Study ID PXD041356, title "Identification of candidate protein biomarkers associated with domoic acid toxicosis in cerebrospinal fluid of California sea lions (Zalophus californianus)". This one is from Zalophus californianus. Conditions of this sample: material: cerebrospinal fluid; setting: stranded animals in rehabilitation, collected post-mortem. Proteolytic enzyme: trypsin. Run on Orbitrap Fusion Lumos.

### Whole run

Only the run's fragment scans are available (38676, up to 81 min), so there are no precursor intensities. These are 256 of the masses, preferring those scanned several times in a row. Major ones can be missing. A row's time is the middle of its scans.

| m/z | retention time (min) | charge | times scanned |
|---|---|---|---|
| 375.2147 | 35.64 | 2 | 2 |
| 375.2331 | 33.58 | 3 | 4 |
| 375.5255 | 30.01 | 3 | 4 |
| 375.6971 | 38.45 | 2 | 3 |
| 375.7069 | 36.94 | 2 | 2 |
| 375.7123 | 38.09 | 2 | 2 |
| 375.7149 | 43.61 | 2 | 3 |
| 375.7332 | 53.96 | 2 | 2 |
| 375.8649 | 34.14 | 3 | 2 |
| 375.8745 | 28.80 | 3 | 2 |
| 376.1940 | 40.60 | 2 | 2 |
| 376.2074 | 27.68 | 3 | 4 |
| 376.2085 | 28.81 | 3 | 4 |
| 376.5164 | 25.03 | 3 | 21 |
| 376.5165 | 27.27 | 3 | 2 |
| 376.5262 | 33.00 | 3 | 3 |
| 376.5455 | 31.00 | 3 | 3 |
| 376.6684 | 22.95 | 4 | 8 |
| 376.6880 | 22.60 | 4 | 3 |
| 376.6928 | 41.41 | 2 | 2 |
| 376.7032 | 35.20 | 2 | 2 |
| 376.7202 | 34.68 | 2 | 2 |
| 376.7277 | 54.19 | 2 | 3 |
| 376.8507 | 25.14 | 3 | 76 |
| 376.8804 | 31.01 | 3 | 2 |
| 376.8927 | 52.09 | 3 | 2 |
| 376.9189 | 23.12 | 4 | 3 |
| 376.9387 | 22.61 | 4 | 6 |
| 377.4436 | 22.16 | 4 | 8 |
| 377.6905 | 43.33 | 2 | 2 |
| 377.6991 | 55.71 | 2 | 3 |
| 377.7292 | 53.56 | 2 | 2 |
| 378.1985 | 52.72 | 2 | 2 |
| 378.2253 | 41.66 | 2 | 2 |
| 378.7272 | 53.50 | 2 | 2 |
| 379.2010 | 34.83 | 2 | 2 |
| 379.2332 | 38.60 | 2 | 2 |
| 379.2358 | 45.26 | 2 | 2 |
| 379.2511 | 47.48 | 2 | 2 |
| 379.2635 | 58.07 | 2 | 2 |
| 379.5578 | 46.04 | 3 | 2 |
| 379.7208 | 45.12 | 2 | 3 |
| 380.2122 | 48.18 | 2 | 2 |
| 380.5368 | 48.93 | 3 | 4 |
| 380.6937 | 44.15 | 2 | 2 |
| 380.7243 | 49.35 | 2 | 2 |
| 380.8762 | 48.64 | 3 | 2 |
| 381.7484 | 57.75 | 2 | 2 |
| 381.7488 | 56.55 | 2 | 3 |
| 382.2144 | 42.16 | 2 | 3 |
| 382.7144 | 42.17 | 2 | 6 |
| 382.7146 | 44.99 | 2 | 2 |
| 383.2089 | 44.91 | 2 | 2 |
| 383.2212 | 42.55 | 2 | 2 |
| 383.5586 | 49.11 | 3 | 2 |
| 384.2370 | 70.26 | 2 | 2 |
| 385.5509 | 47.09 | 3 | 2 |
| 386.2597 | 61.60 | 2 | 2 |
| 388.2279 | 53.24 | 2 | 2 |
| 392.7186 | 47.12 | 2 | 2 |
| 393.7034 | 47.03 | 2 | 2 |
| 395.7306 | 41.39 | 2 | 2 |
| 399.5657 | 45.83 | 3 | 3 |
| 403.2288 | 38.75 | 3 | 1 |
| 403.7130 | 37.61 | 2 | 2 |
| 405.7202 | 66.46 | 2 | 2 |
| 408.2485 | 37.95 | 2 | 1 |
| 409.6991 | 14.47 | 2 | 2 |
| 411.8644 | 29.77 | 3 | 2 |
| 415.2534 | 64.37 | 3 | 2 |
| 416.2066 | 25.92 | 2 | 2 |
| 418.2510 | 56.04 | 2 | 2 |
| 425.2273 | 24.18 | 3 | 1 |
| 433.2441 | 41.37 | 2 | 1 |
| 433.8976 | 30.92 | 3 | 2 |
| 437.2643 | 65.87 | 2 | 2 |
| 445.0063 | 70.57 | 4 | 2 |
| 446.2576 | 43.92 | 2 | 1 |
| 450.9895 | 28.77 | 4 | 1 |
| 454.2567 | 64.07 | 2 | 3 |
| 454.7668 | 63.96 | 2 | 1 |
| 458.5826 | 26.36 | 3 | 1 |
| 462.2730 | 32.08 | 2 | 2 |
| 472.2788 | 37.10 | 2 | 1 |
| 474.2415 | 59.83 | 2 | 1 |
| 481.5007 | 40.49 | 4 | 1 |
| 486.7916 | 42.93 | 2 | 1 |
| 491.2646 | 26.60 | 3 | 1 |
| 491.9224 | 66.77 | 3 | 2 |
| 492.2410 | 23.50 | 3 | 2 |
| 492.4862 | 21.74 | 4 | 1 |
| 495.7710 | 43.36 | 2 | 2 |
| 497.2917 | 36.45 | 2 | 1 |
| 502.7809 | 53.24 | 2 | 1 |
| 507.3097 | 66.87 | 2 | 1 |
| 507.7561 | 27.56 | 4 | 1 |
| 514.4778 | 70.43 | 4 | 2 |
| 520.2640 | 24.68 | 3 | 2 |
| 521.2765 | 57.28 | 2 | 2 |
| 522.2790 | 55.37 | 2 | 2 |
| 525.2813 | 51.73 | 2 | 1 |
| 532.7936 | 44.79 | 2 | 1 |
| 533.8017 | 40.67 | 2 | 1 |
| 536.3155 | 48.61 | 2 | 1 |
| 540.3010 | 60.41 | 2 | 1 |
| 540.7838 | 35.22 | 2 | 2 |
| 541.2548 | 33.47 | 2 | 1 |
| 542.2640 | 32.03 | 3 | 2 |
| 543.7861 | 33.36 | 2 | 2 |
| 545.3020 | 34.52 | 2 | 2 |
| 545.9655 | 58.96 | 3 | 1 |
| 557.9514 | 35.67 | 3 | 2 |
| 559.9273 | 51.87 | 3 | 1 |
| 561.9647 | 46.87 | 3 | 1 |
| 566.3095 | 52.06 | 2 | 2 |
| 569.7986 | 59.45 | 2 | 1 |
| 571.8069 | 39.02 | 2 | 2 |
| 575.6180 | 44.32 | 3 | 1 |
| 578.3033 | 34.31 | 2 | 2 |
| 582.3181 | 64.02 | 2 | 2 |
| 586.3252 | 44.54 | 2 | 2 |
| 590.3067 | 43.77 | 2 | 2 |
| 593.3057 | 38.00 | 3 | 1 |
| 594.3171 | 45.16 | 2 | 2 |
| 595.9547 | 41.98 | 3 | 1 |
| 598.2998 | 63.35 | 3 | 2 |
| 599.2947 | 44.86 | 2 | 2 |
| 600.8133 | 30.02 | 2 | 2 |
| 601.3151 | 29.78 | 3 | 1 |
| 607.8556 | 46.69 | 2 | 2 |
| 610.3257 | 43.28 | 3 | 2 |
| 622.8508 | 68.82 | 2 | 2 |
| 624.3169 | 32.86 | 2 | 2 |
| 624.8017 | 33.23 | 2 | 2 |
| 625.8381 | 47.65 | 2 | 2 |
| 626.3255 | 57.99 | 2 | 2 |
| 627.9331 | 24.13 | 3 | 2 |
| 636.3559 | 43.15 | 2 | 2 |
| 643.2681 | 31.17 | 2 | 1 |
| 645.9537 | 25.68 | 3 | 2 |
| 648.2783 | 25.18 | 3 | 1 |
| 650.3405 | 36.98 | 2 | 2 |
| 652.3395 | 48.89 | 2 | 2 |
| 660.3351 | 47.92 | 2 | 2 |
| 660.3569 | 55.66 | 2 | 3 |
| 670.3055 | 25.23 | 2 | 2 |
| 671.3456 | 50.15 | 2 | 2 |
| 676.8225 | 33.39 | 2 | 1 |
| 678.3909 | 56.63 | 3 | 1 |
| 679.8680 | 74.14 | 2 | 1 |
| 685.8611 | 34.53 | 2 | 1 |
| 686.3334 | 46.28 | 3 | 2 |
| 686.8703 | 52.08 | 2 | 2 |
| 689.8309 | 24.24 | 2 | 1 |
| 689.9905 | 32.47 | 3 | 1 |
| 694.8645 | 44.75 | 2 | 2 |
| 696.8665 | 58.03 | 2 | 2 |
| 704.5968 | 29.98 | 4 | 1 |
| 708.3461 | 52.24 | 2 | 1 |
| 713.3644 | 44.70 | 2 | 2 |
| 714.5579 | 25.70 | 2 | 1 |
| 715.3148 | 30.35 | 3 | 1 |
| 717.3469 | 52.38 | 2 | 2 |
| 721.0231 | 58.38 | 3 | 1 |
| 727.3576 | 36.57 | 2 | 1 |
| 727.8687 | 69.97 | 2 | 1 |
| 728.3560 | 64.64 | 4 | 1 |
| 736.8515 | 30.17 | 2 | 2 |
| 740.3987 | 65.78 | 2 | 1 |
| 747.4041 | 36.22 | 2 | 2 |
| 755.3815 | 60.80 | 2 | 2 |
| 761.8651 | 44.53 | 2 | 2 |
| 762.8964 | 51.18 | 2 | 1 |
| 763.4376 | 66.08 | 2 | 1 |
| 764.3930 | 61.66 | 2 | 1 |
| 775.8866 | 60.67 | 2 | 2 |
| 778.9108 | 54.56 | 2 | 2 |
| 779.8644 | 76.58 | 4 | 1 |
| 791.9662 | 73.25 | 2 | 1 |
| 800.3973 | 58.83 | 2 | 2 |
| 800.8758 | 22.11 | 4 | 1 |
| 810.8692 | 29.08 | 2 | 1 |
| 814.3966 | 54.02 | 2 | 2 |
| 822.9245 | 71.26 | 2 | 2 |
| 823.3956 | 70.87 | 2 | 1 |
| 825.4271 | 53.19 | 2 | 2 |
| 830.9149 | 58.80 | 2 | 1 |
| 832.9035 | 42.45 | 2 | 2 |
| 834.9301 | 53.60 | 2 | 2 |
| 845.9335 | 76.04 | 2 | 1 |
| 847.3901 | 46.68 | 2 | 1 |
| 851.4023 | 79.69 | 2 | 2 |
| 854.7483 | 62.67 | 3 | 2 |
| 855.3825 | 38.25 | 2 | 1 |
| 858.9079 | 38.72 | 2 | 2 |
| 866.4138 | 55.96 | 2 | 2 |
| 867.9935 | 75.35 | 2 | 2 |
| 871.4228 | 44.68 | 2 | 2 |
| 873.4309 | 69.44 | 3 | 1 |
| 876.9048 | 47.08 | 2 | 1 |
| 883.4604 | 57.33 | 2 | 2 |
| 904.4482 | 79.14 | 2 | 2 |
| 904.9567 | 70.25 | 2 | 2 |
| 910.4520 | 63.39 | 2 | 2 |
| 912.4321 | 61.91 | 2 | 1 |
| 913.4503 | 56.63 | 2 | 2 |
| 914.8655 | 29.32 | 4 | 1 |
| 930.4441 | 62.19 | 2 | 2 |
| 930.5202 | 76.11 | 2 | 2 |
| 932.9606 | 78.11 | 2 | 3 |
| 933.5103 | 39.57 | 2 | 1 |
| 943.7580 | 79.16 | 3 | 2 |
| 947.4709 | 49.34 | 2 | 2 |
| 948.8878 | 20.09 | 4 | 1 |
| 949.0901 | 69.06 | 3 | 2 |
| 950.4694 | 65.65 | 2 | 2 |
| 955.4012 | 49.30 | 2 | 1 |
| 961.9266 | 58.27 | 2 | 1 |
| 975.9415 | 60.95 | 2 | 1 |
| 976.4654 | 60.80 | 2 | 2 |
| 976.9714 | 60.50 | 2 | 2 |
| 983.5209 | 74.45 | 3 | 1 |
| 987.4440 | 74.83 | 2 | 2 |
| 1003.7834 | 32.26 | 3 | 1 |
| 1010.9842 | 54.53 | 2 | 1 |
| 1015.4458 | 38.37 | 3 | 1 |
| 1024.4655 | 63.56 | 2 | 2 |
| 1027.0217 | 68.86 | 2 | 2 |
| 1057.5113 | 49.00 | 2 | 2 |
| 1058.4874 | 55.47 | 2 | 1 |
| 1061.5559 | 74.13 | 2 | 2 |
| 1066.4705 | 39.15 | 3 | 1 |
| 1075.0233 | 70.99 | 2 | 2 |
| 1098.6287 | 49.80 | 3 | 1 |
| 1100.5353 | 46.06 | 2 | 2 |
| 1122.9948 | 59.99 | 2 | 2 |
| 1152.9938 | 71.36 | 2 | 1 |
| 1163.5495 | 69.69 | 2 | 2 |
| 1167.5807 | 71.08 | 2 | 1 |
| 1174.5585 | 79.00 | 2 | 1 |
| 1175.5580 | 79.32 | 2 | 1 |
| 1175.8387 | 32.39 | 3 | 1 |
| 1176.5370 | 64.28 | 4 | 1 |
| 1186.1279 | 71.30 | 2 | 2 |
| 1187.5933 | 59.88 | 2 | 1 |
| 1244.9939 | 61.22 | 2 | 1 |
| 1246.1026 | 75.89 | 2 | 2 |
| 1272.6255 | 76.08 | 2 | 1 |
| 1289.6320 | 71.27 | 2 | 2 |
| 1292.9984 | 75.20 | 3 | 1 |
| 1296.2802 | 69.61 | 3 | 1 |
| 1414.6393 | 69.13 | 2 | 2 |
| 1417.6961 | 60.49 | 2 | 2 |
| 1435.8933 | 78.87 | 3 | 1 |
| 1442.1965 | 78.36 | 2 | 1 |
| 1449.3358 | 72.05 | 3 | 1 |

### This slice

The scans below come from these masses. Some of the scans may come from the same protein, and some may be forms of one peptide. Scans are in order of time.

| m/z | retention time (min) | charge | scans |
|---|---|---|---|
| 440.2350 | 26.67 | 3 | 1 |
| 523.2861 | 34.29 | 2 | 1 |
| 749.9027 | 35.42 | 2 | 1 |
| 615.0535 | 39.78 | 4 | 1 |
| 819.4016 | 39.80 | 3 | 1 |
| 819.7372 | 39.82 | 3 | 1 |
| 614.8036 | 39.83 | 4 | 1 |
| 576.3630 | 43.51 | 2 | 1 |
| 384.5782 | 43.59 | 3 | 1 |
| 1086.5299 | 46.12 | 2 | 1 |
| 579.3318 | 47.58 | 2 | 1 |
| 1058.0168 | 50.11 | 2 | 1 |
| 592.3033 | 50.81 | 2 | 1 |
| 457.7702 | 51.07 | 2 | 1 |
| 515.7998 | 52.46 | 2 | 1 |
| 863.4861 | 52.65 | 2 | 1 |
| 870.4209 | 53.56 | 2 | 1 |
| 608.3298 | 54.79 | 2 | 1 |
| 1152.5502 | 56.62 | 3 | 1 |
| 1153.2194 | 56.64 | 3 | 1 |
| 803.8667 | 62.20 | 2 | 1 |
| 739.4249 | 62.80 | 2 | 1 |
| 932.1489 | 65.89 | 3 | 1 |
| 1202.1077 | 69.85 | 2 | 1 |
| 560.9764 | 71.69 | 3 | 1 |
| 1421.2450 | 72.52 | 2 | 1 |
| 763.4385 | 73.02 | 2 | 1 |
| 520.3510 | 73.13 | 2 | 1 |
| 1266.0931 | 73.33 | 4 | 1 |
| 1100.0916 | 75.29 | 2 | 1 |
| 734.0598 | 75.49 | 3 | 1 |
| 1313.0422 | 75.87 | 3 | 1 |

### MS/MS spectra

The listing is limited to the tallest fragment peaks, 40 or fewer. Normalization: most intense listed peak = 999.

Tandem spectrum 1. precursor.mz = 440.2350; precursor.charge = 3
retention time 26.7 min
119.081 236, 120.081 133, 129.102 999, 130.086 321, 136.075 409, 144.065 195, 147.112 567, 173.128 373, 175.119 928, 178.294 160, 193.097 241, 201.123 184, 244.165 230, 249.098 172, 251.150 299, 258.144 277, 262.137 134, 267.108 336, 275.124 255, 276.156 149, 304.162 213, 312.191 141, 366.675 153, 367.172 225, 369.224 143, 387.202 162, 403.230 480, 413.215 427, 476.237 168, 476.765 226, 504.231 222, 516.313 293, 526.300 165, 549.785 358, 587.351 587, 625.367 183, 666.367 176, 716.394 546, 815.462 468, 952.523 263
Peptide: TQHHVEALVER
How sure: 0.99
Also possible: none close
What each peak is: y1+ 175.119, y2+ 304.162, b6++ 366.675, b3+ 367.172, y3+ 403.230, a4+ 476.237, y8++ 476.765, b4+ 504.231, y4+ 516.313, y5+ 587.351, y6+ 716.394, y7+ 815.462, y8+ 952.523

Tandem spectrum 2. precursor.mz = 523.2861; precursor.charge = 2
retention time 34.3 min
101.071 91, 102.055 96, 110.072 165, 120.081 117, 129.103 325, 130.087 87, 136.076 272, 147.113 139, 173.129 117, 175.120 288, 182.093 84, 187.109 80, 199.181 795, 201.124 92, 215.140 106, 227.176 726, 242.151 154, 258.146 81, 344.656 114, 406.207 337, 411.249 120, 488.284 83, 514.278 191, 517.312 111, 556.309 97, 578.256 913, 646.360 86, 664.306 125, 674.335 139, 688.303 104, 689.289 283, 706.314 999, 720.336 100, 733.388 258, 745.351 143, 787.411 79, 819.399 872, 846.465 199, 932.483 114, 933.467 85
Peptide: LLIQGDSSGR
How sure: 0.99
Also possible: none close
What each peak is: immonium Q 101.071, y1+ 175.120, a2+ 199.181, b2+ 227.176, int(IQ) 242.151, y7-H2O++ 344.656, y4+ 406.207, precursor-H2O++ 514.278, y6+ 578.256, y7-H2O+ 688.303, y7-NH3+ 689.289, y7+ 706.314, y8+ 819.399, y9+ 932.483

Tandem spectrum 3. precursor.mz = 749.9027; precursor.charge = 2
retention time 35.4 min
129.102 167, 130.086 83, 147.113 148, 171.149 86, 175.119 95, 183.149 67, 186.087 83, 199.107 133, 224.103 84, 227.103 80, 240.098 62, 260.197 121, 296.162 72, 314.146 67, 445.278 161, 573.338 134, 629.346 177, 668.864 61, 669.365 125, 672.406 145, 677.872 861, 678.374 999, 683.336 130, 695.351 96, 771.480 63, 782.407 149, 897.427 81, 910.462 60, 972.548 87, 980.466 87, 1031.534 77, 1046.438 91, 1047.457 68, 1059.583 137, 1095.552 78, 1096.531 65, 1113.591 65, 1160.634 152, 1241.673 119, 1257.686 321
Peptide: GSPPTSSNVVQGQIK
How sure: 0.99
Also possible: none close
What each peak is: y1-H2O+ 129.102, y1-NH3+ 130.086, y1+ 147.113, int(QG) 186.087, int(PT) 199.107, b3-H2O+ 224.103, y2+ 260.197, int(PPT) 296.162, int(QGQ) 314.146, y4+ 445.278, y5+ 573.338, y12++ 629.346, y13-H2O++ 668.864, y13-NH3++ 669.365, y6+ 672.406, y13++ 677.872, y13++ M+1 678.374, y7+ 771.480, y9+ 972.548, y10+ 1059.583, y11+ 1160.634, y12+ 1257.686

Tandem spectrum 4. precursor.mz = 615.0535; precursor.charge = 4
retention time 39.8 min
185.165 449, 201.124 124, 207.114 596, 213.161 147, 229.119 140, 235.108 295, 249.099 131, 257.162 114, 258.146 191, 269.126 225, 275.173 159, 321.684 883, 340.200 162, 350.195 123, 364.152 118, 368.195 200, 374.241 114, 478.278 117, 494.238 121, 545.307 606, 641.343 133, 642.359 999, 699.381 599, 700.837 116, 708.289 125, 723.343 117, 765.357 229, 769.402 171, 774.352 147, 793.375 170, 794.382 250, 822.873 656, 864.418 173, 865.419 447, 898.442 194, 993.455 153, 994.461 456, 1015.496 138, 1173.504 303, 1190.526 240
Peptide: VLQHYQEC(+57.02)DKVEDLGPGNVQK at M+1
How sure: 0.99
Also possible: none close
What each peak is: a2+ 185.165, int(VE-CO) 201.124, b2+ 213.161, int(VE) 229.119, y2-H2O+ 257.162, y2-NH3+ 258.146, int(PGN) 269.126, y2+ 275.173, y6++ 321.684, y7++ 350.195, int(PGNV) 368.195, y3+ 374.241, b4+ 478.278, y5+ 545.307, b5+ 641.343, y6+ 642.359, y7+ 699.381, b11++ 700.837, b12++ 765.357, b6+ 769.402, b13++ 822.873, b7+ 898.442, b9+ 1173.504

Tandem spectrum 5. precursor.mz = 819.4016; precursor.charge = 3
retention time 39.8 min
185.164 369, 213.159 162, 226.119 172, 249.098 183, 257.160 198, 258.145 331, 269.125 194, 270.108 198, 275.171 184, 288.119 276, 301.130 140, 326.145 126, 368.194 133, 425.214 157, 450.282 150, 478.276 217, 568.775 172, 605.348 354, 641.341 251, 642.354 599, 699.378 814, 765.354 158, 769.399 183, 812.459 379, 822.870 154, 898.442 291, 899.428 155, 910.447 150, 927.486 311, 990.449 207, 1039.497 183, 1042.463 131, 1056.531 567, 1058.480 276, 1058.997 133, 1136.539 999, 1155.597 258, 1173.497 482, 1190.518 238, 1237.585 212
Peptide: VLQHYQEC(+57.02)DKVEDLGPGNVQK
How sure: 0.99
Also possible: none close
What each peak is: a2+ 185.164, b2+ 213.159, y2-H2O+ 257.160, y2-NH3+ 258.145, int(PGN) 269.125, y2+ 275.171, int(HY) 301.130, int(GPGN) 326.145, int(PGNV) 368.194, a4+ 450.282, b4+ 478.276, b5+ 641.341, y6+ 642.354, y7+ 699.378, b12++ 765.354, b6+ 769.399, y8+ 812.459, b13++ 822.870, b7+ 898.442, y16-H2O++ 899.428, y9+ 927.486, y10-NH3+ 1039.497, y10+ 1056.531, b8+ 1058.480, y11+ 1155.597, b9+ 1173.497

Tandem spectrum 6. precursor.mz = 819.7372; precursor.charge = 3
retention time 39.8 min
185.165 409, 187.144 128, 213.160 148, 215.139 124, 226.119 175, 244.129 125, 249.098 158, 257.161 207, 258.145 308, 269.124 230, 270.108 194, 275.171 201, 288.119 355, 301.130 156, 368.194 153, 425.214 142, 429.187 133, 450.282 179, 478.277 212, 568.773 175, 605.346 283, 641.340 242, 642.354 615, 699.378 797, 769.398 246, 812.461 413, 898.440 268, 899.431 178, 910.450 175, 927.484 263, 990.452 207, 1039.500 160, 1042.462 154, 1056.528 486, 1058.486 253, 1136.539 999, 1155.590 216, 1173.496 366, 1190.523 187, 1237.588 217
Peptide: VLQHYQEC(+57.02)DKVEDLGPGNVQK at M+1
How sure: 0.99
Also possible: none close
What each peak is: a2+ 185.165, b2+ 213.160, int(DK) 244.129, y2-H2O+ 257.161, y2-NH3+ 258.145, int(PGN) 269.124, y2+ 275.171, int(HY) 301.130, int(PGNV) 368.194, int(QHY) 429.187, a4+ 450.282, b4+ 478.277, b5+ 641.340, y6+ 642.354, y7+ 699.378, b6+ 769.398, y8+ 812.461, b7+ 898.440, y16-H2O++ 899.431, y9+ 927.484, y10-NH3+ 1039.500, y10+ 1056.528, y11+ 1155.590, b9+ 1173.496

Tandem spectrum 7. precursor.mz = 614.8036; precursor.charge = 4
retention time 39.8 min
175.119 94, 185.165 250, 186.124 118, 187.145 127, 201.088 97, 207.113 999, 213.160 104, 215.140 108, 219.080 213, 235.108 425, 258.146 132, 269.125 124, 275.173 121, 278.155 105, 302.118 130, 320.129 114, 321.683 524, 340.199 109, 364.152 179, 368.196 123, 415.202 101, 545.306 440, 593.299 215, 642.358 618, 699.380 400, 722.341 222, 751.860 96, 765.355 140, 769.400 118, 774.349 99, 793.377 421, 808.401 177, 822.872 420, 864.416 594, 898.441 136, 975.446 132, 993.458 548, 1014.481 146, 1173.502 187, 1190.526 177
Same neutral mass as scan 5, at another charge and at about the same time. The peaks in common include scan 5's b6+, b7+, b9+, b12++, b13++, y2+, y6+ and y7+.
Peptide: VLQHYQEC(+57.02)DKVEDLGPGNVQK
How sure: 0.99
Also possible: none close
What each peak is: a2+ 185.165, b2+ 213.160, y2-NH3+ 258.146, int(PGN) 269.125, y2+ 275.173, y6++ 321.683, int(PGNV) 368.196, y5+ 545.306, y6+ 642.358, y7+ 699.380, b12++ 765.355, b6+ 769.400, b13++ 822.872, b7+ 898.441, b9+ 1173.502

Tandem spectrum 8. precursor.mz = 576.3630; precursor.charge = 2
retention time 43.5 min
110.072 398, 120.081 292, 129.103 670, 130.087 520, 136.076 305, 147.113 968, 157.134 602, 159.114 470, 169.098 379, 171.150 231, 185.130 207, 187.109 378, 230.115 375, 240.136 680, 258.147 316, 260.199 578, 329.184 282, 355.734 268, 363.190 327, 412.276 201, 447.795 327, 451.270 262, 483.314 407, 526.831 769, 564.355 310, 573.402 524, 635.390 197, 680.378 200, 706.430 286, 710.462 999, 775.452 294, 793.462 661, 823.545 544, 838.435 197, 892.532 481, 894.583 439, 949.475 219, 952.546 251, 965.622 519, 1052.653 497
Peptide: VSAALHTLVLK
How sure: 0.99
Also possible: none close
What each peak is: immonium H 110.072, y1-H2O+ 129.103, y1-NH3+ 130.087, y1+ 147.113, int(AL-CO) 157.134, a2+ 159.114, b2-H2O+ 169.098, int(AL) 185.130, b2+ 187.109, int(SAA) 230.115, b3-H2O+ 240.136, b3+ 258.147, y2+ 260.199, b4+ 329.184, y6++ 355.734, y7++ 412.276, y8++ 447.795, int(HTLV) 451.270, y9++ 483.314, y10++ 526.831, y5+ 573.402, b7+ 680.378, y6+ 710.462, b8-H2O+ 775.452, b8+ 793.462, y7+ 823.545, b9+ 892.532, y8+ 894.583, y9+ 965.622, y10+ 1052.653

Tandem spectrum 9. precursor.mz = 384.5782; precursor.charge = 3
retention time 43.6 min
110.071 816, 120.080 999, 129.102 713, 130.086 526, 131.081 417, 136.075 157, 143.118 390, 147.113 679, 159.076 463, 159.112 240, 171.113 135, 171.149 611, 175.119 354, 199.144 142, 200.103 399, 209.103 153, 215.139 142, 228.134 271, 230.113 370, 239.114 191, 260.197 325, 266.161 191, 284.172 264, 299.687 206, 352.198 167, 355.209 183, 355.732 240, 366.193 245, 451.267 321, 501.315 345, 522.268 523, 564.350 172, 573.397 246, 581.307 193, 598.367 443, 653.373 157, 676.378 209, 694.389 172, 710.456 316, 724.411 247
Same neutral mass as scan 8, in a different charge state and at about the same time. Recurring here: that scan's y1+, y2+, y5+, y6+ and y6++.
Peptide: VSAALHTLVLK
How sure: 0.90
Also possible: none close
What each peak is: immonium H 110.071, y1-H2O+ 129.102, y1-NH3+ 130.086, y1+ 147.113, a2+ 159.112, int(SAA) 230.113, y2+ 260.197, int(LHT) 352.198, y6++ 355.732, int(HTLV) 451.267, y5+ 573.397, y6+ 710.456

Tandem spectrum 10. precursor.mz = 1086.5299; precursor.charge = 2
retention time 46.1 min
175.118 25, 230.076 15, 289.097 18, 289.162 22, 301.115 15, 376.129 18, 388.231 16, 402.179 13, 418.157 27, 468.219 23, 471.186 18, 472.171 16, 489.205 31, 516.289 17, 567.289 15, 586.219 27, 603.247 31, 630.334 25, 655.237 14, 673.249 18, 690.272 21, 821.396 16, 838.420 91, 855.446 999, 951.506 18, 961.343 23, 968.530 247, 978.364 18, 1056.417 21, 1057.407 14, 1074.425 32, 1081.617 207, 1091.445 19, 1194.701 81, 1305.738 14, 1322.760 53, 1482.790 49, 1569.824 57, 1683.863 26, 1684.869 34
Peptide: STNDANSC(+57.02)QIIIPQNQVNR
How sure: 0.99
Also possible: none close
What each peak is: y1+ 175.118, int(ND) 230.076, int(C(+57.02)Q) 289.097, y2+ 289.162, int(NDA) 301.115, int(SC(+57.02)Q) 376.129, y3+ 388.231, int(C(+57.02)QI) 402.179, b4+ 418.157, int(PQNQ) 468.219, b5-H2O+ 471.186, b5-NH3+ 472.171, y4+ 516.289, int(PQNQV) 567.289, y5+ 630.334, b7-NH3+ 673.249, b7+ 690.272, y7-NH3+ 838.420, y7+ 855.446, y8-NH3+ 951.506, b9-NH3+ 961.343, y8+ 968.530, b9+ 978.364, b10-NH3+ 1074.425, y9+ 1081.617, b10+ 1091.445, y10+ 1194.701, y11-NH3+ 1305.738, y11+ 1322.760, y12+ 1482.790, y13+ 1569.824, y14+ 1683.863, y14+ M+1 1684.869

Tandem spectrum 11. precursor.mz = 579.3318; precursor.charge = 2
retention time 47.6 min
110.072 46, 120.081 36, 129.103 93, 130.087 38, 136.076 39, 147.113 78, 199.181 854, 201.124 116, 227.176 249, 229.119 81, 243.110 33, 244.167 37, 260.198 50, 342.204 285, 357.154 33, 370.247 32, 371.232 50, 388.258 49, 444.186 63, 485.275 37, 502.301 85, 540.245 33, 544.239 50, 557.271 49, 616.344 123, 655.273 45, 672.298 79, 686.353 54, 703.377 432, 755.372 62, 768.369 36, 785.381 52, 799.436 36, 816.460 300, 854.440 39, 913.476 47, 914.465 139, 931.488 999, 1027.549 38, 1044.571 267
Peptide: ILDLSNNQLK
How sure: 0.99
Also possible: none close
What each peak is: y1-H2O+ 129.103, y1-NH3+ 130.087, y1+ 147.113, a2+ 199.181, int(LS) 201.124, b2+ 227.176, int(LD) 229.119, int(NQ) 243.110, y2+ 260.198, b3+ 342.204, int(NNQ) 357.154, y3-H2O+ 370.247, y3-NH3+ 371.232, y3+ 388.258, int(SNNQ) 444.186, y4-NH3+ 485.275, y4+ 502.301, y5+ 616.344, y6-NH3+ 686.353, y6+ 703.377, y7-NH3+ 799.436, y7+ 816.460, y8-H2O+ 913.476, y8-NH3+ 914.465, y8+ 931.488, y9-NH3+ 1027.549, y9+ 1044.571

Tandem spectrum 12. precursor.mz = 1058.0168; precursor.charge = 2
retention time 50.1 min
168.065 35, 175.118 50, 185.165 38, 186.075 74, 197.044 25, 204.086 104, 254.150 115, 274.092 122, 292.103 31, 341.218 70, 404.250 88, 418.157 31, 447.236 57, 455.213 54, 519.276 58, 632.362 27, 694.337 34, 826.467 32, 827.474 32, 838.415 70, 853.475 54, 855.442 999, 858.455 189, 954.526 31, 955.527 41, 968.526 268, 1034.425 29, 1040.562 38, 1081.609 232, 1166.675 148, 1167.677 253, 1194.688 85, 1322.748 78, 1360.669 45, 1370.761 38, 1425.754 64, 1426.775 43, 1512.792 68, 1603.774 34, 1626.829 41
Relative to scan 10, the neutral mass is about 57.03 Da lighter. Shared peaks include that scan's b4+, y1+, y7+, y8+, y9+, y10+ and y11+. Moved by the same mass: scan 10's b10+ to 1034.425, y12+ to 1425.754, y13+ to 1512.792, y14+ to 1626.829.
Peptide: STNDANSCQIIIPQNQVNR
How sure: 0.99
Also possible: none close
What each peak is: y1+ 175.118, b4+ 418.157, y7-NH3+ 838.415, y7+ 855.442, y8+ 968.526, b10+ 1034.425, y9+ 1081.609, y10+ 1194.688, y11+ 1322.748, y12+ 1425.754, y13+ 1512.792, y14+ 1626.829

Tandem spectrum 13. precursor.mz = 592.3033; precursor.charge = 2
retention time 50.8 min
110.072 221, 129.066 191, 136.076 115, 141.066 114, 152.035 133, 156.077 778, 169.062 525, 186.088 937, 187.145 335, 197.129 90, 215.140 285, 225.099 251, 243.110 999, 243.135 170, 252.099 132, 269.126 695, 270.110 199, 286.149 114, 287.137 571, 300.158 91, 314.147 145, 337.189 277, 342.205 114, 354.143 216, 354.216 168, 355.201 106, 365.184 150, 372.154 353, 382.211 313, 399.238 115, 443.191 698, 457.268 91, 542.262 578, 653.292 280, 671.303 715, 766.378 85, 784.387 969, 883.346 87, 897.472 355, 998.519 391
Peptide: GQTLLEVAESH
How sure: 0.99
Also possible: none close
What each peak is: immonium H 110.072, y1+ 156.077, b2-NH3+ 169.062, b2+ 186.088, int(TL-CO) 187.145, int(TL-H2O) 197.129, int(TL) 215.140, y2-H2O+ 225.099, y2+ 243.110, int(LE) 243.135, b3-H2O+ 269.126, b3-NH3+ 270.110, b3+ 287.137, int(EVA) 300.158, int(LEV) 342.205, y3-H2O+ 354.143, y3+ 372.154, b4-H2O+ 382.211, y4+ 443.191, int(TLLE) 457.268, y5+ 542.262, y6-H2O+ 653.292, y6+ 671.303, y7-H2O+ 766.378, y7+ 784.387, y8+ 897.472, y9+ 998.519

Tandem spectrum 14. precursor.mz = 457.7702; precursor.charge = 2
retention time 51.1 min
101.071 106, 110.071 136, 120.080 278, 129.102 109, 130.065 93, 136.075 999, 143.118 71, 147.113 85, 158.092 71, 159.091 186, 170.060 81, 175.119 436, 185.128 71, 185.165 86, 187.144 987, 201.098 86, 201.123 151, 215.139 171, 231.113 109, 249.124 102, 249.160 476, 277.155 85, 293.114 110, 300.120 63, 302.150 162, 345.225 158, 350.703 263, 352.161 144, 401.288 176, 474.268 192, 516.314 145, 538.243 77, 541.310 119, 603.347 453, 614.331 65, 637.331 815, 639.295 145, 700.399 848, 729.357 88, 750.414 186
Peptide: TLPSDLLR
How sure: 0.99
Also possible: none close
What each peak is: y1-NH3+ 158.092, y1+ 175.119, a2+ 187.144, b2+ 215.139, int(PSD) 300.120, y6++ 350.703, y3+ 401.288, y4+ 516.314, y5+ 603.347, y6+ 700.399
Probably co-isolated: YLYEVAR, charge 2, m/z 457.24; its peaks: b2+ 277.155, y3+ 345.225, y4+ 474.268, y5+ 637.331, y6+ 750.414

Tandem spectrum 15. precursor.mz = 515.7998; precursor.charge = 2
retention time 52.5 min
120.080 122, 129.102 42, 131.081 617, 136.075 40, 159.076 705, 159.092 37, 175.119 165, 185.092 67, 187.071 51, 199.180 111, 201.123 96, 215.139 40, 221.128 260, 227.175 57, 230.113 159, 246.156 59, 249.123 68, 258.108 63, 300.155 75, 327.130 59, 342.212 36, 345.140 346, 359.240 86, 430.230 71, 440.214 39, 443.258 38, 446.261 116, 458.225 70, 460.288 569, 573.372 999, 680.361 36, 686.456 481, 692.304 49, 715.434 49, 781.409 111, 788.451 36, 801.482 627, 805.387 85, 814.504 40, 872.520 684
Peptide: SAADIITLAR
How sure: 0.99
Also possible: none close
What each peak is: a2+ 131.081, b2+ 159.076, y1+ 175.119, int(AD) 187.071, int(II-CO) 199.180, int(IT) 215.139, int(II) 227.175, b3+ 230.113, y2+ 246.156, int(AAD) 258.108, int(ADI) 300.155, b4-H2O+ 327.130, y3-NH3+ 342.212, b4+ 345.140, y3+ 359.240, a5+ 430.230, b5-H2O+ 440.214, y4-NH3+ 443.258, b5+ 458.225, y4+ 460.288, y5+ 573.372, y6+ 686.456, y7+ 801.482, y8+ 872.520

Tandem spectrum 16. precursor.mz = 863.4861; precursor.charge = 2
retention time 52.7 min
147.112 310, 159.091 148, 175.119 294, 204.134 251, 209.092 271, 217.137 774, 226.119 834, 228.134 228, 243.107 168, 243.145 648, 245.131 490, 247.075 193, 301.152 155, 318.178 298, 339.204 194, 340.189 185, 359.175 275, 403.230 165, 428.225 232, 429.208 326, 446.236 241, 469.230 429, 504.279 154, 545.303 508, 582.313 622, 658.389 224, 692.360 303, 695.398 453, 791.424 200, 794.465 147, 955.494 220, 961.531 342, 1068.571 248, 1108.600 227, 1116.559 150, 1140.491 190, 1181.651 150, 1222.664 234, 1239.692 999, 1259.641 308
Peptide: MLNKPIEEIIVQNGK
How sure: 0.99
Also possible: none close
What each peak is: y1+ 147.112, y2+ 204.134, a2+ 217.137, int(LN) 228.134, int(QN) 243.107, int(NK) 243.145, b2+ 245.131, y3-NH3+ 301.152, y3+ 318.178, int(PIE) 340.189, b3+ 359.175, y4-H2O+ 428.225, y4-NH3+ 429.208, y4+ 446.236, int(PIEE) 469.230, y5+ 545.303, int(PIEEI) 582.313, y6+ 658.389, int(PIEEII) 695.398, b8+ 955.494, b9+ 1068.571, b10+ 1181.651, y11-NH3+ 1222.664, y11+ 1239.692

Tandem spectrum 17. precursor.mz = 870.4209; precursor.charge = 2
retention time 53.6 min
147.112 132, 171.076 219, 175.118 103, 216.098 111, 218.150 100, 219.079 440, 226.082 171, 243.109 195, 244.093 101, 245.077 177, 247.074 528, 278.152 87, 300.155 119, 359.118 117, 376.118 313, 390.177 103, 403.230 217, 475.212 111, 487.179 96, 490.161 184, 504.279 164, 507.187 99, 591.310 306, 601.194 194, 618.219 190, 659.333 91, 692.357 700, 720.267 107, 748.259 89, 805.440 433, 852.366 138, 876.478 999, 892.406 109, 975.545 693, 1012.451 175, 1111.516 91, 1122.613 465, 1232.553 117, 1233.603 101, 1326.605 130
Peptide: MDENQFVAITSTNAAK
How sure: 0.99
Also possible: none close
What each peak is: y1+ 147.112, int(TN) 216.098, y2+ 218.150, a2+ 219.079, int(EN-H2O) 226.082, int(NQ) 243.109, int(EN) 244.093, int(DE) 245.077, b2+ 247.074, int(DEN) 359.118, b3+ 376.118, int(NQF) 390.177, y4+ 403.230, int(DENQ) 487.179, b4+ 490.161, y5+ 504.279, y6+ 591.310, b5-NH3+ 601.194, b5+ 618.219, y7+ 692.357, b6-NH3+ 748.259, y8+ 805.440, y9+ 876.478, y10+ 975.545, y11+ 1122.613

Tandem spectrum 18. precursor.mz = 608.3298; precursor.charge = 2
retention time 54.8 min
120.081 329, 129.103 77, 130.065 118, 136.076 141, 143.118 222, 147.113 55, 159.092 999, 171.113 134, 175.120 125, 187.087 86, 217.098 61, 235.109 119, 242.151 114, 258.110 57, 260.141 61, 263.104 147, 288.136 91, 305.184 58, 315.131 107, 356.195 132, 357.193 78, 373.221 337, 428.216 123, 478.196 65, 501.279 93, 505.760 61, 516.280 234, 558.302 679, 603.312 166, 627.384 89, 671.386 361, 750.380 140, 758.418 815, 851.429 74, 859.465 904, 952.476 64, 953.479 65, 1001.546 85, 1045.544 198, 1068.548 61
Peptide: GLWTSLGQPTR
How sure: 0.99
Also possible: none close
What each peak is: a2+ 143.118, immonium W 159.092, b2+ 171.113, y1+ 175.120, int(WT-CO) 260.141, int(WT) 288.136, y3-NH3+ 356.195, b3+ 357.193, y3+ 373.221, y4+ 501.279, y5+ 558.302, y6+ 671.386, y7+ 758.418, y8+ 859.465, y9+ 1045.544

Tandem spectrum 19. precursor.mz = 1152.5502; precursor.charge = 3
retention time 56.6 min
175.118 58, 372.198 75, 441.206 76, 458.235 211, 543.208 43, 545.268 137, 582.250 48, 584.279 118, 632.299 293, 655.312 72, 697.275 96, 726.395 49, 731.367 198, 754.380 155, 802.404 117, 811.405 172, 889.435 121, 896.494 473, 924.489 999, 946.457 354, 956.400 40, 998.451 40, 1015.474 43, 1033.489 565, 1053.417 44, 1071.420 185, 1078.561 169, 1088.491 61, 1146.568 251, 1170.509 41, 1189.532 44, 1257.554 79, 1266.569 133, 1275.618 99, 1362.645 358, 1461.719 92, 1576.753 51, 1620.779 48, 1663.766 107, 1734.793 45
Peptide: SAGRPDAVGLPGPGGSEDTASDVSELSGSAVSSPGER
How sure: 0.99
Also possible: none close
What each peak is: y1+ 175.118, b4+ 372.198, y4-NH3+ 441.206, y4+ 458.235, y5+ 545.268, b6+ 584.279, y6+ 632.299, b7+ 655.312, y7+ 731.367, b8+ 754.380, y8+ 802.404, b9+ 811.405, y9+ 889.435, a10+ 896.494, b10+ 924.489, y10+ 946.457, y11-H2O+ 1015.474, y11+ 1033.489, b12+ 1078.561, y12+ 1146.568, y25++ 1189.532, y27-H2O++ 1257.554, y27++ 1266.569, y13+ 1275.618, y14+ 1362.645, y15+ 1461.719, y16+ 1576.753, y17+ 1663.766

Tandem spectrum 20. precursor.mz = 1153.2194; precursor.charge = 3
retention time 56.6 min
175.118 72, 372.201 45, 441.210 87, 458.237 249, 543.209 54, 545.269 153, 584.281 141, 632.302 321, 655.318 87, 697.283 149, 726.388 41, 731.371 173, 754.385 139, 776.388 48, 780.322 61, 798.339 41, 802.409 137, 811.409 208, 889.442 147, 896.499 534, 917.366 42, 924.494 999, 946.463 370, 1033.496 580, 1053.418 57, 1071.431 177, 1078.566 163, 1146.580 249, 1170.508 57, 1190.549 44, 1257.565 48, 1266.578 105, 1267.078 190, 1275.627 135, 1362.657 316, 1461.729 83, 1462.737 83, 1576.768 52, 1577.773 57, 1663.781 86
Peptide: SAGRPDAVGLPGPGGSEDTASDVSELSGSAVSSPGER at M+2
How sure: 0.99
Also possible: none close
What each peak is: y1+ 175.118, b4+ 372.201, y4-NH3+ 441.210, y4+ 458.237, int(PGGSED) 543.209, y5+ 545.269, b6+ 584.281, y6+ 632.302, b7+ 655.318, a8+ 726.388, y7+ 731.371, b8+ 754.385, y8+ 802.409, b9+ 811.409, y9+ 889.442, a10+ 896.499, b10+ 924.494, y10+ 946.463, y11+ 1033.496, b12+ 1078.566, y12+ 1146.580, y27-H2O++ 1257.565, y27++ 1266.578, y27++ M+1 1267.078, y13+ 1275.627, y14+ 1362.657, y15+ 1461.729, y15+ M+1 1462.737, y17+ 1663.781

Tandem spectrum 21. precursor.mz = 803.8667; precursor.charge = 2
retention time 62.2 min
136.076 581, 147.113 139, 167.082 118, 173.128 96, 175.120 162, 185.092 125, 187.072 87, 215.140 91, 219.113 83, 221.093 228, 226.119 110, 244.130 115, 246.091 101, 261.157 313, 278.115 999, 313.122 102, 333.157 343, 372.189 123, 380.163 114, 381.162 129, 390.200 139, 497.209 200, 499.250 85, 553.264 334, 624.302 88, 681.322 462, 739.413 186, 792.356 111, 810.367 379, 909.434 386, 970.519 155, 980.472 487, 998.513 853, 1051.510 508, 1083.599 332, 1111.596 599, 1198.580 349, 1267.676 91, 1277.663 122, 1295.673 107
Peptide: YGGMFAAVEGAYENK
How sure: 0.99
Also possible: none close
What each peak is: immonium Y 136.076, y1+ 147.113, int(EG) 187.072, int(FA) 219.113, b2+ 221.093, y2-NH3+ 244.130, int(GGM) 246.091, y2+ 261.157, b3+ 278.115, y3-H2O+ 372.189, y3+ 390.200, y4+ 553.264, y5+ 624.302, y6+ 681.322, y7-H2O+ 792.356, y7+ 810.367, y8+ 909.434, y9+ 980.472, y10+ 1051.510, y11+ 1198.580

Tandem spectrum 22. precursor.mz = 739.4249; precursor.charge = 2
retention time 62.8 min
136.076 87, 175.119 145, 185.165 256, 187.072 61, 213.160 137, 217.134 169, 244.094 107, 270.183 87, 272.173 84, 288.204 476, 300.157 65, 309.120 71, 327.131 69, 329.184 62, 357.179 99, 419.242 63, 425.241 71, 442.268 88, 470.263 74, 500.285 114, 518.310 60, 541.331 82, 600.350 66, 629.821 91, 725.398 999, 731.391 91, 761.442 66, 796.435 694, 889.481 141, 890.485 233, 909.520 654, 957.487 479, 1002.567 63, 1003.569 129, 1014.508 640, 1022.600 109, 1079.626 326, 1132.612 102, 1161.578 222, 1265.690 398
Peptide: VLGEGLLAPQPDLR
How sure: 0.99
Also possible: none close
What each peak is: y1+ 175.119, a2+ 185.165, int(GE) 187.072, b2+ 213.160, int(GEG) 244.094, b3+ 270.183, y2+ 288.204, int(LGE) 300.157, int(LGEG) 357.179, y4+ 500.285, y6+ 725.398, y7+ 796.435, y8+ 909.520, y9+ 1022.600, y10+ 1079.626, y12+ 1265.690
Probably co-isolated: ESQEIEEIVFPR, charge 2, m/z 738.37; its peaks: y2+ 272.173, y3+ 419.242, y4+ 518.310, y7+ 889.481, y8+ 1002.567

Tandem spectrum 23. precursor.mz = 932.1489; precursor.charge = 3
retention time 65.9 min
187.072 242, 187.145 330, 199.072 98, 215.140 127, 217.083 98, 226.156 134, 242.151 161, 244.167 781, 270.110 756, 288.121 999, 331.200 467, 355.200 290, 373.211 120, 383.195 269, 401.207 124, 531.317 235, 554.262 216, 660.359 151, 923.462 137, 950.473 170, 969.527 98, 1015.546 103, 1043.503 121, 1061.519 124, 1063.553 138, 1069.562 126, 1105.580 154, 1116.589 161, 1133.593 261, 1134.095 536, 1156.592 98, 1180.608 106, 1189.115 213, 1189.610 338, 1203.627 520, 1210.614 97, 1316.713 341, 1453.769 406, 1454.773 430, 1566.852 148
Peptide: ADTLQGASNLQELHLSTNQLESLSPK
How sure: 0.99
Also possible: none close
What each peak is: b2+ 187.072, int(TL-CO) 187.145, int(DT-H2O) 199.072, int(TL) 215.140, int(DT) 217.083, y2-H2O+ 226.156, int(LQ) 242.151, y2+ 244.167, b3-H2O+ 270.110, b3+ 288.121, y3+ 331.200, a4+ 373.211, b4-H2O+ 383.195, b4+ 401.207, y5+ 531.317, y6+ 660.359, y9+ 1015.546, y19++ 1069.562, y10+ 1116.589, y21++ 1133.593, y21++ M+1 1134.095, y22-NH3++ 1189.115, y22-NH3++ M+1 1189.610, y11+ 1203.627, y12+ 1316.713, y13+ 1453.769, y13+ M+1 1454.773, y14+ 1566.852

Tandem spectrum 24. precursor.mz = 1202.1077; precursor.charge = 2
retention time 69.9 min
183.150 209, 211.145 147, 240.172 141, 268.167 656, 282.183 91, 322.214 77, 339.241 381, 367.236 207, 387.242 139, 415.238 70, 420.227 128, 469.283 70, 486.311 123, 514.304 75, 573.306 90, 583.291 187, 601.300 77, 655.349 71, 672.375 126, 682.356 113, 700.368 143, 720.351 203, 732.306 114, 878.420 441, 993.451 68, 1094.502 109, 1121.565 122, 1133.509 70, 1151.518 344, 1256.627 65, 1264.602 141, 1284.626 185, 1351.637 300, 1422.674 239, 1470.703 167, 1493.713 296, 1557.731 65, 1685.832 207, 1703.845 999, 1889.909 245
Peptide: GPLVFGEPIAASLGTDGTHYWSK
How sure: 0.99
Also possible: none close
What each peak is: int(PL-CO) 183.150, int(PL) 211.145, a3+ 240.172, b3+ 268.167, int(PIA) 282.183, a4+ 339.241, b4+ 367.236, y3+ 420.227, a5+ 486.311, b5+ 514.304, y4+ 583.291, a7+ 672.375, b7-H2O+ 682.356, b7+ 700.368, y5+ 720.351, y7+ 878.420, y8+ 993.451, y9+ 1094.502, y10-H2O+ 1133.509, y10+ 1151.518, y11+ 1264.602, y12+ 1351.637, y13+ 1422.674, y14+ 1493.713, y16-H2O+ 1685.832, y16+ 1703.845, y18+ 1889.909

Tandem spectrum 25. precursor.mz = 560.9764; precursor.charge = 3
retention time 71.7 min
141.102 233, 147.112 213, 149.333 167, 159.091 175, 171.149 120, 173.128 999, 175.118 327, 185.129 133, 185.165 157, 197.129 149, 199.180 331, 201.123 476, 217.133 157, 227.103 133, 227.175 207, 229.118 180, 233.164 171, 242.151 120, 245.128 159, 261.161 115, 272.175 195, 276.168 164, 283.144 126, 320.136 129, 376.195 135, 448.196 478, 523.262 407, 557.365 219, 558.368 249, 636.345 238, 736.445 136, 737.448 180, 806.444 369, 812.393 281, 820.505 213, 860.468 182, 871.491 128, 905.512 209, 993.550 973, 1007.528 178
Peptide: SLDPFKPFIIFSNR
How sure: 0.90
Also possible: none close
What each peak is: a2+ 173.128, y1+ 175.118, b2+ 201.123, y3+ 376.195, y4+ 523.262, y5+ 636.345, y8+ 993.550

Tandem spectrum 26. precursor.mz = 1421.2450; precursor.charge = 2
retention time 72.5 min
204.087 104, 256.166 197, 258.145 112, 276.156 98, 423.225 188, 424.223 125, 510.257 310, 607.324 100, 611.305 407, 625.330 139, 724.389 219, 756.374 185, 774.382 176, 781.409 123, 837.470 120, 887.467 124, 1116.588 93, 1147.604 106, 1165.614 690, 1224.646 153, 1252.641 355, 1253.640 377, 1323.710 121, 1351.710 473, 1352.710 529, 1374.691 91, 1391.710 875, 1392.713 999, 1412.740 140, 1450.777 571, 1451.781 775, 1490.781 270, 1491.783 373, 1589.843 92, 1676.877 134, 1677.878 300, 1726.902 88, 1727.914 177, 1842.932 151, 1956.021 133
Peptide: AALAGGTTMIIDHVVPEPGSSLLTSFEK
How sure: 0.99
Also possible: none close
What each peak is: b3+ 256.166, y2-H2O+ 258.145, y2+ 276.156, y3+ 423.225, y4+ 510.257, y5+ 611.305, b8-H2O+ 625.330, y6+ 724.389, b9-H2O+ 756.374, b9+ 774.382, y7+ 837.470, b10+ 887.467, y11-H2O+ 1147.604, y11+ 1165.614, a13+ 1224.646, b13+ 1252.641, b13+ M+1 1253.640, a14+ 1323.710, b14+ 1351.710, b14+ M+1 1352.710, y13-NH3+ 1374.691, y13+ 1391.710, y13+ M+1 1392.713, precursor-NH3++ 1412.740, b15+ 1450.777, b15+ M+1 1451.781, y14+ 1490.781, y14+ M+1 1491.783, y15+ 1589.843, b17+ 1676.877, y16+ 1726.902, y16+ M+1 1727.914

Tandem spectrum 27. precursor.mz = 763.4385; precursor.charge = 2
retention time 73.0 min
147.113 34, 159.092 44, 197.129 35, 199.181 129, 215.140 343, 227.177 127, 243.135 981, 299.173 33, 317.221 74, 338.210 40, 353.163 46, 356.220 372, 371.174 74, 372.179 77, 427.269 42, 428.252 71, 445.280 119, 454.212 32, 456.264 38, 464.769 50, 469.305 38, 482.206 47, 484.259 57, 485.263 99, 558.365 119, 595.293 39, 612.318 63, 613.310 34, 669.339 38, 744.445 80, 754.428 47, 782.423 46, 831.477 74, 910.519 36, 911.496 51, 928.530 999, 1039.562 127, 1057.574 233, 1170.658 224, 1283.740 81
Peptide: LEILEPSWLQGLK
How sure: 0.99
Also possible: none close
What each peak is: y1+ 147.113, immonium W 159.092, int(IL-CO) 199.181, a2+ 215.140, int(IL) 227.177, b2+ 243.135, int(LQG) 299.173, y3+ 317.221, b3-H2O+ 338.210, int(PSW-H2O) 353.163, b3+ 356.220, int(PSW) 371.174, y4-H2O+ 427.269, y4-NH3+ 428.252, y4+ 445.280, y8++ 464.769, b4+ 469.305, int(PSWL) 484.259, int(EILE) 485.263, y5+ 558.365, int(PSWLQ) 612.318, int(PSWLQG) 669.339, y6+ 744.445, precursor-H2O++ 754.428, y7+ 831.477, y8-H2O+ 910.519, y8-NH3+ 911.496, y8+ 928.530, y9-H2O+ 1039.562, y9+ 1057.574, y10+ 1170.658, y11+ 1283.740

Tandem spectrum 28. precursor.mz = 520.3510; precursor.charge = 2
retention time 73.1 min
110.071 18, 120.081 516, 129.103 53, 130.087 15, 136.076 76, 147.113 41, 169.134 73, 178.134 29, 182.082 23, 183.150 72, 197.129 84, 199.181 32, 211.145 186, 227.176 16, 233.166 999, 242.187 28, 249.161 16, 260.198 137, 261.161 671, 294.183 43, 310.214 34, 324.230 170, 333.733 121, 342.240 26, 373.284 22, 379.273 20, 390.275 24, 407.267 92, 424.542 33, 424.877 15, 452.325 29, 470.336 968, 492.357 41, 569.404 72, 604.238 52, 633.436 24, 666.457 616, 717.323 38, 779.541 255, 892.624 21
Peptide: FLLPVPLLK
How sure: 0.99
Also possible: none close
What each peak is: immonium F 120.081, y1-H2O+ 129.103, y1-NH3+ 130.087, y1+ 147.113, int(PV-CO) 169.134, int(LP-CO) 183.150, int(PV) 197.129, int(LL-CO) 199.181, int(LP) 211.145, int(LL) 227.176, a2+ 233.166, y2-H2O+ 242.187, y2+ 260.198, b2+ 261.161, int(PVP) 294.183, int(LPV) 310.214, int(LLP) 324.230, y6++ 333.733, y3+ 373.284, y7++ 390.275, int(LPVP) 407.267, y4-H2O+ 452.325, y4+ 470.336, y5+ 569.404, y6+ 666.457, y7+ 779.541, y8+ 892.624

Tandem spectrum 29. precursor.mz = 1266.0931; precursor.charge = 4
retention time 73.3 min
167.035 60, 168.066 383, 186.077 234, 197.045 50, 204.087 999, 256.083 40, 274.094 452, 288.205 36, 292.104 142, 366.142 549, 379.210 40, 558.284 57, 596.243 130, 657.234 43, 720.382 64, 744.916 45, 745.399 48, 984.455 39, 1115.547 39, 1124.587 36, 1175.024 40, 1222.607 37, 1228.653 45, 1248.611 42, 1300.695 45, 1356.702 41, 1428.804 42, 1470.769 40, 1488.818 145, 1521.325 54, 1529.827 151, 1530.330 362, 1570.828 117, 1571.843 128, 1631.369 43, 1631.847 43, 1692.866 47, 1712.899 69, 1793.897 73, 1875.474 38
Peptide: ALGHLDLSGNHLQTLPPGLLAN(+2204.77)FTSLR at M+1
How sure: 0.90
Also possible: none close
What each peak is: HexNAc-2H2O 168.066, HexNAc-H2O 186.077, HexNAc 204.087, NeuAc-H2O 274.094, y2+ 288.205, NeuAc 292.104, HexHexNAc 366.142, b4+ 379.210, b11++ 558.284, HexHexNAcNeuAc 657.234, b14-H2O++ 720.382, b11+ 1115.547, b12+ 1228.653, b13+ 1356.702, Y1++ 1529.827, Y1++ M+1 1530.330, b15+ 1570.828, b15+ M+1 1571.843, Y2++ 1631.369

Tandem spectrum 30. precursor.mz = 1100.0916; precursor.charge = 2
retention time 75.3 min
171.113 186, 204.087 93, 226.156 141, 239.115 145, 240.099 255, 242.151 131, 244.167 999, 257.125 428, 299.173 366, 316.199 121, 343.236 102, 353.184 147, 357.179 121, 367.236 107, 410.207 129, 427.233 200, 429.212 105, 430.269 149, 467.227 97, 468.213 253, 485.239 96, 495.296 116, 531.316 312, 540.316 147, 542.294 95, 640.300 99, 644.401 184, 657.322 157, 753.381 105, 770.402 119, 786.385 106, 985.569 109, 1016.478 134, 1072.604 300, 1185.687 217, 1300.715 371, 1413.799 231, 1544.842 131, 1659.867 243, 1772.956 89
Peptide: GLQQLDMLDLSNNLLTSVPK
How sure: 0.99
Also possible: none close
What each peak is: b2+ 171.113, y2-H2O+ 226.156, int(LQ) 242.151, y2+ 244.167, int(QQ) 257.125, b3+ 299.173, y3+ 343.236, int(QLD) 357.179, b4-NH3+ 410.207, b4+ 427.233, int(LSNN) 429.212, y4+ 430.269, int(QQLD) 485.239, y5+ 531.316, b5+ 540.316, y6+ 644.401, b7+ 786.385, y9+ 985.569, y10+ 1072.604, y11+ 1185.687, y12+ 1300.715, y13+ 1413.799, y14+ 1544.842, y15+ 1659.867, y16+ 1772.956

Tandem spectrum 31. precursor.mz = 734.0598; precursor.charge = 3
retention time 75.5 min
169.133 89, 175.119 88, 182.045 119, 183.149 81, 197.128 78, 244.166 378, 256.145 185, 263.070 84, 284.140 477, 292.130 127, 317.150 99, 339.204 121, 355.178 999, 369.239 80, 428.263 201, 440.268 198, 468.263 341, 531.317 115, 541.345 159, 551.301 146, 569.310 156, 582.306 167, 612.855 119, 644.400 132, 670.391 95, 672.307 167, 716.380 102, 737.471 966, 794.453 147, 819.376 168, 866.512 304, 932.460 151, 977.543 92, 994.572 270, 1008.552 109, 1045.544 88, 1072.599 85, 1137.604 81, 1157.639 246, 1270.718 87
Peptide: GLQQ(+0.98)LDMLDLSNNLLTSVPK
How sure: 0.20
Also possible: GLQ(+0.98)QLDMLDLSNNLLTSVPK - 0.20; GLQQLDMLDLSNNLLTSVPK at M+1 - 0.15
What each peak is (first sequence): y2+ 244.166, y5+ 531.317, y6+ 644.400, y10+ 1072.599

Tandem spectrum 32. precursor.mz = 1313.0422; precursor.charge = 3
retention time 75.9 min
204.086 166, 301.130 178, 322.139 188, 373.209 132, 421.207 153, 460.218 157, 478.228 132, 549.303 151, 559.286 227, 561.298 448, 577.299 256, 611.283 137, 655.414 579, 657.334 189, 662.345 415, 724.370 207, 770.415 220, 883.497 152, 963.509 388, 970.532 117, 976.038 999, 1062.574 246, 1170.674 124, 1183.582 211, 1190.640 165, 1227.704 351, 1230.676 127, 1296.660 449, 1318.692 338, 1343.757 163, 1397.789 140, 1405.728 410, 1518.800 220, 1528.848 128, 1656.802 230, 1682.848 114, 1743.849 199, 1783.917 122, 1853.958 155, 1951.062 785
Peptide: NEPVDRPPVLLIANSQNILATYLSGAQVSTITPTSTR
How sure: 0.90
Also possible: none close
What each peak is: int(YLSG) 421.207, y5+ 561.298, y6+ 662.345, y9+ 963.509, y10+ 1062.574, y11+ 1190.640, b11+ 1230.676, y13+ 1318.692, b12+ 1343.757, b13-NH3+ 1397.789, y14+ 1405.728, y15+ 1518.800, b14+ 1528.848, y18+ 1853.958

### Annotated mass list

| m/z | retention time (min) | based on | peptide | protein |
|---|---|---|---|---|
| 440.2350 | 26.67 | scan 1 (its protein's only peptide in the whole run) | TQHHVEALVER | MRPL18 (rests on one peptide) |
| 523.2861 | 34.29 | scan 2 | LLIQGDSSGR | WDR7 |
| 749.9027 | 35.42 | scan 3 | GSPPTSSNVVQGQIK | WDR7 |
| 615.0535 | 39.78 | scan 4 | VLQHYQEC(+57.02)DKVEDLGPGNVQK at M+1 | MTCH2 |
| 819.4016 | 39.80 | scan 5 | VLQHYQEC(+57.02)DKVEDLGPGNVQK | MTCH2 |
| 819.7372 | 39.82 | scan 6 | VLQHYQEC(+57.02)DKVEDLGPGNVQK at M+1 | MTCH2 |
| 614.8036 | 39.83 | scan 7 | VLQHYQEC(+57.02)DKVEDLGPGNVQK | MTCH2 |
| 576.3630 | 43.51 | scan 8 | VSAALHTLVLK | LRG1 |
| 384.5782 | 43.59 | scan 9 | VSAALHTLVLK | LRG1 |
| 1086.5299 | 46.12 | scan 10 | STNDANSC(+57.02)QIIIPQNQVNR | GDI2 |
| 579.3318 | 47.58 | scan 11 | ILDLSNNQLK | LRG1 |
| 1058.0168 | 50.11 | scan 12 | STNDANSCQIIIPQNQVNR | GDI2 |
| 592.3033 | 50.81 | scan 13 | GQTLLEVAESH | LRG1 |
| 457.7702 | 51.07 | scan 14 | TLPSDLLR | LRG1 |
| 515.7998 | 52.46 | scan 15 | SAADIITLAR | CRMP1 |
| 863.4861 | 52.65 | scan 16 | MLNKPIEEIIVQNGK | GDI2 |
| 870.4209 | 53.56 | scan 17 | MDENQFVAITSTNAAK | CRMP1 |
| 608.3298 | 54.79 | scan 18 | GLWTSLGQPTR | LRG1 |
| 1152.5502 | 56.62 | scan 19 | SAGRPDAVGLPGPGGSEDTASDVSELSGSAVSSPGER | CRMP1 |
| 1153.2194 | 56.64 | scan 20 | SAGRPDAVGLPGPGGSEDTASDVSELSGSAVSSPGER at M+2 | CRMP1 |
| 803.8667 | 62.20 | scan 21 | YGGMFAAVEGAYENK | CRMP1 |
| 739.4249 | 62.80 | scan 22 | VLGEGLLAPQPDLR | LRG1 |
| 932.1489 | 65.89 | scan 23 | ADTLQGASNLQELHLSTNQLESLSPK | LRG1 |
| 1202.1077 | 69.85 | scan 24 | GPLVFGEPIAASLGTDGTHYWSK | CRMP1 |
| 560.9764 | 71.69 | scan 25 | SLDPFKPFIIFSNR | LRP1 |
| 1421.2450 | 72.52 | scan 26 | AALAGGTTMIIDHVVPEPGSSLLTSFEK | CRMP1 |
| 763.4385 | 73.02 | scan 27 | LEILEPSWLQGLK | LRG1 |
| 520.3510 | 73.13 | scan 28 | FLLPVPLLK | LRG1 |
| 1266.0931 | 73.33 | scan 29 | ALGHLDLSGNHLQTLPPGLLAN(+2204.77)FTSLR at M+1 | LRG1 |
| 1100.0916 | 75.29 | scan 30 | GLQQLDMLDLSNNLLTSVPK | LRG1 |
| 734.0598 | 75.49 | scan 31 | GLQQ(+0.98)LDMLDLSNNLLTSVPK (only a guess) | LRG1, if the peptide is right |
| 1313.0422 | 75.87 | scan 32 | NEPVDRPPVLLIANSQNILATYLSGAQVSTITPTSTR | LRP1 |

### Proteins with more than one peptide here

- Scans 2 and 3: 2 peptides of WD repeat-containing protein 7 (WDR7, A0A6J2BMB9). These scans cover residues 343-352 and 931-945 of its 1487 residues.
- Scans 8, 9, 11, 13, 14, 18, 22, 23, 27, 28, 29 and 30: 11 peptides of Leucine-rich alpha-2-glycoprotein (LRG1, A0A6J2C9H9). These scans cover residues 92-126, 145-155, 159-216, 233-246, 265-295 and 344-354 of its 354 residues. Scan 31 may belong here too.
- Scans 10, 12 and 16: 2 peptides of Rab GDP dissociation inhibitor (GDI2, A0A6J2D3Z0). These scans cover residues 250-264 and 310-328 of its 445 residues.
- Scans 15, 17, 19, 20, 21, 24 and 26: 6 peptides of Dihydropyrimidinase-related protein 1 (CRMP1, A0A6J2DKK4). These scans cover residues 32-46, 66-102, 209-236, 373-382, 385-407 and 489-504 of its 692 residues.
- Scans 25 and 32: 2 peptides of Prolow-density lipoprotein receptor-related protein 1 (LRP1, A0A6P9FFL8). These scans cover residues 192-228 and 1263-1276 of its 4544 residues.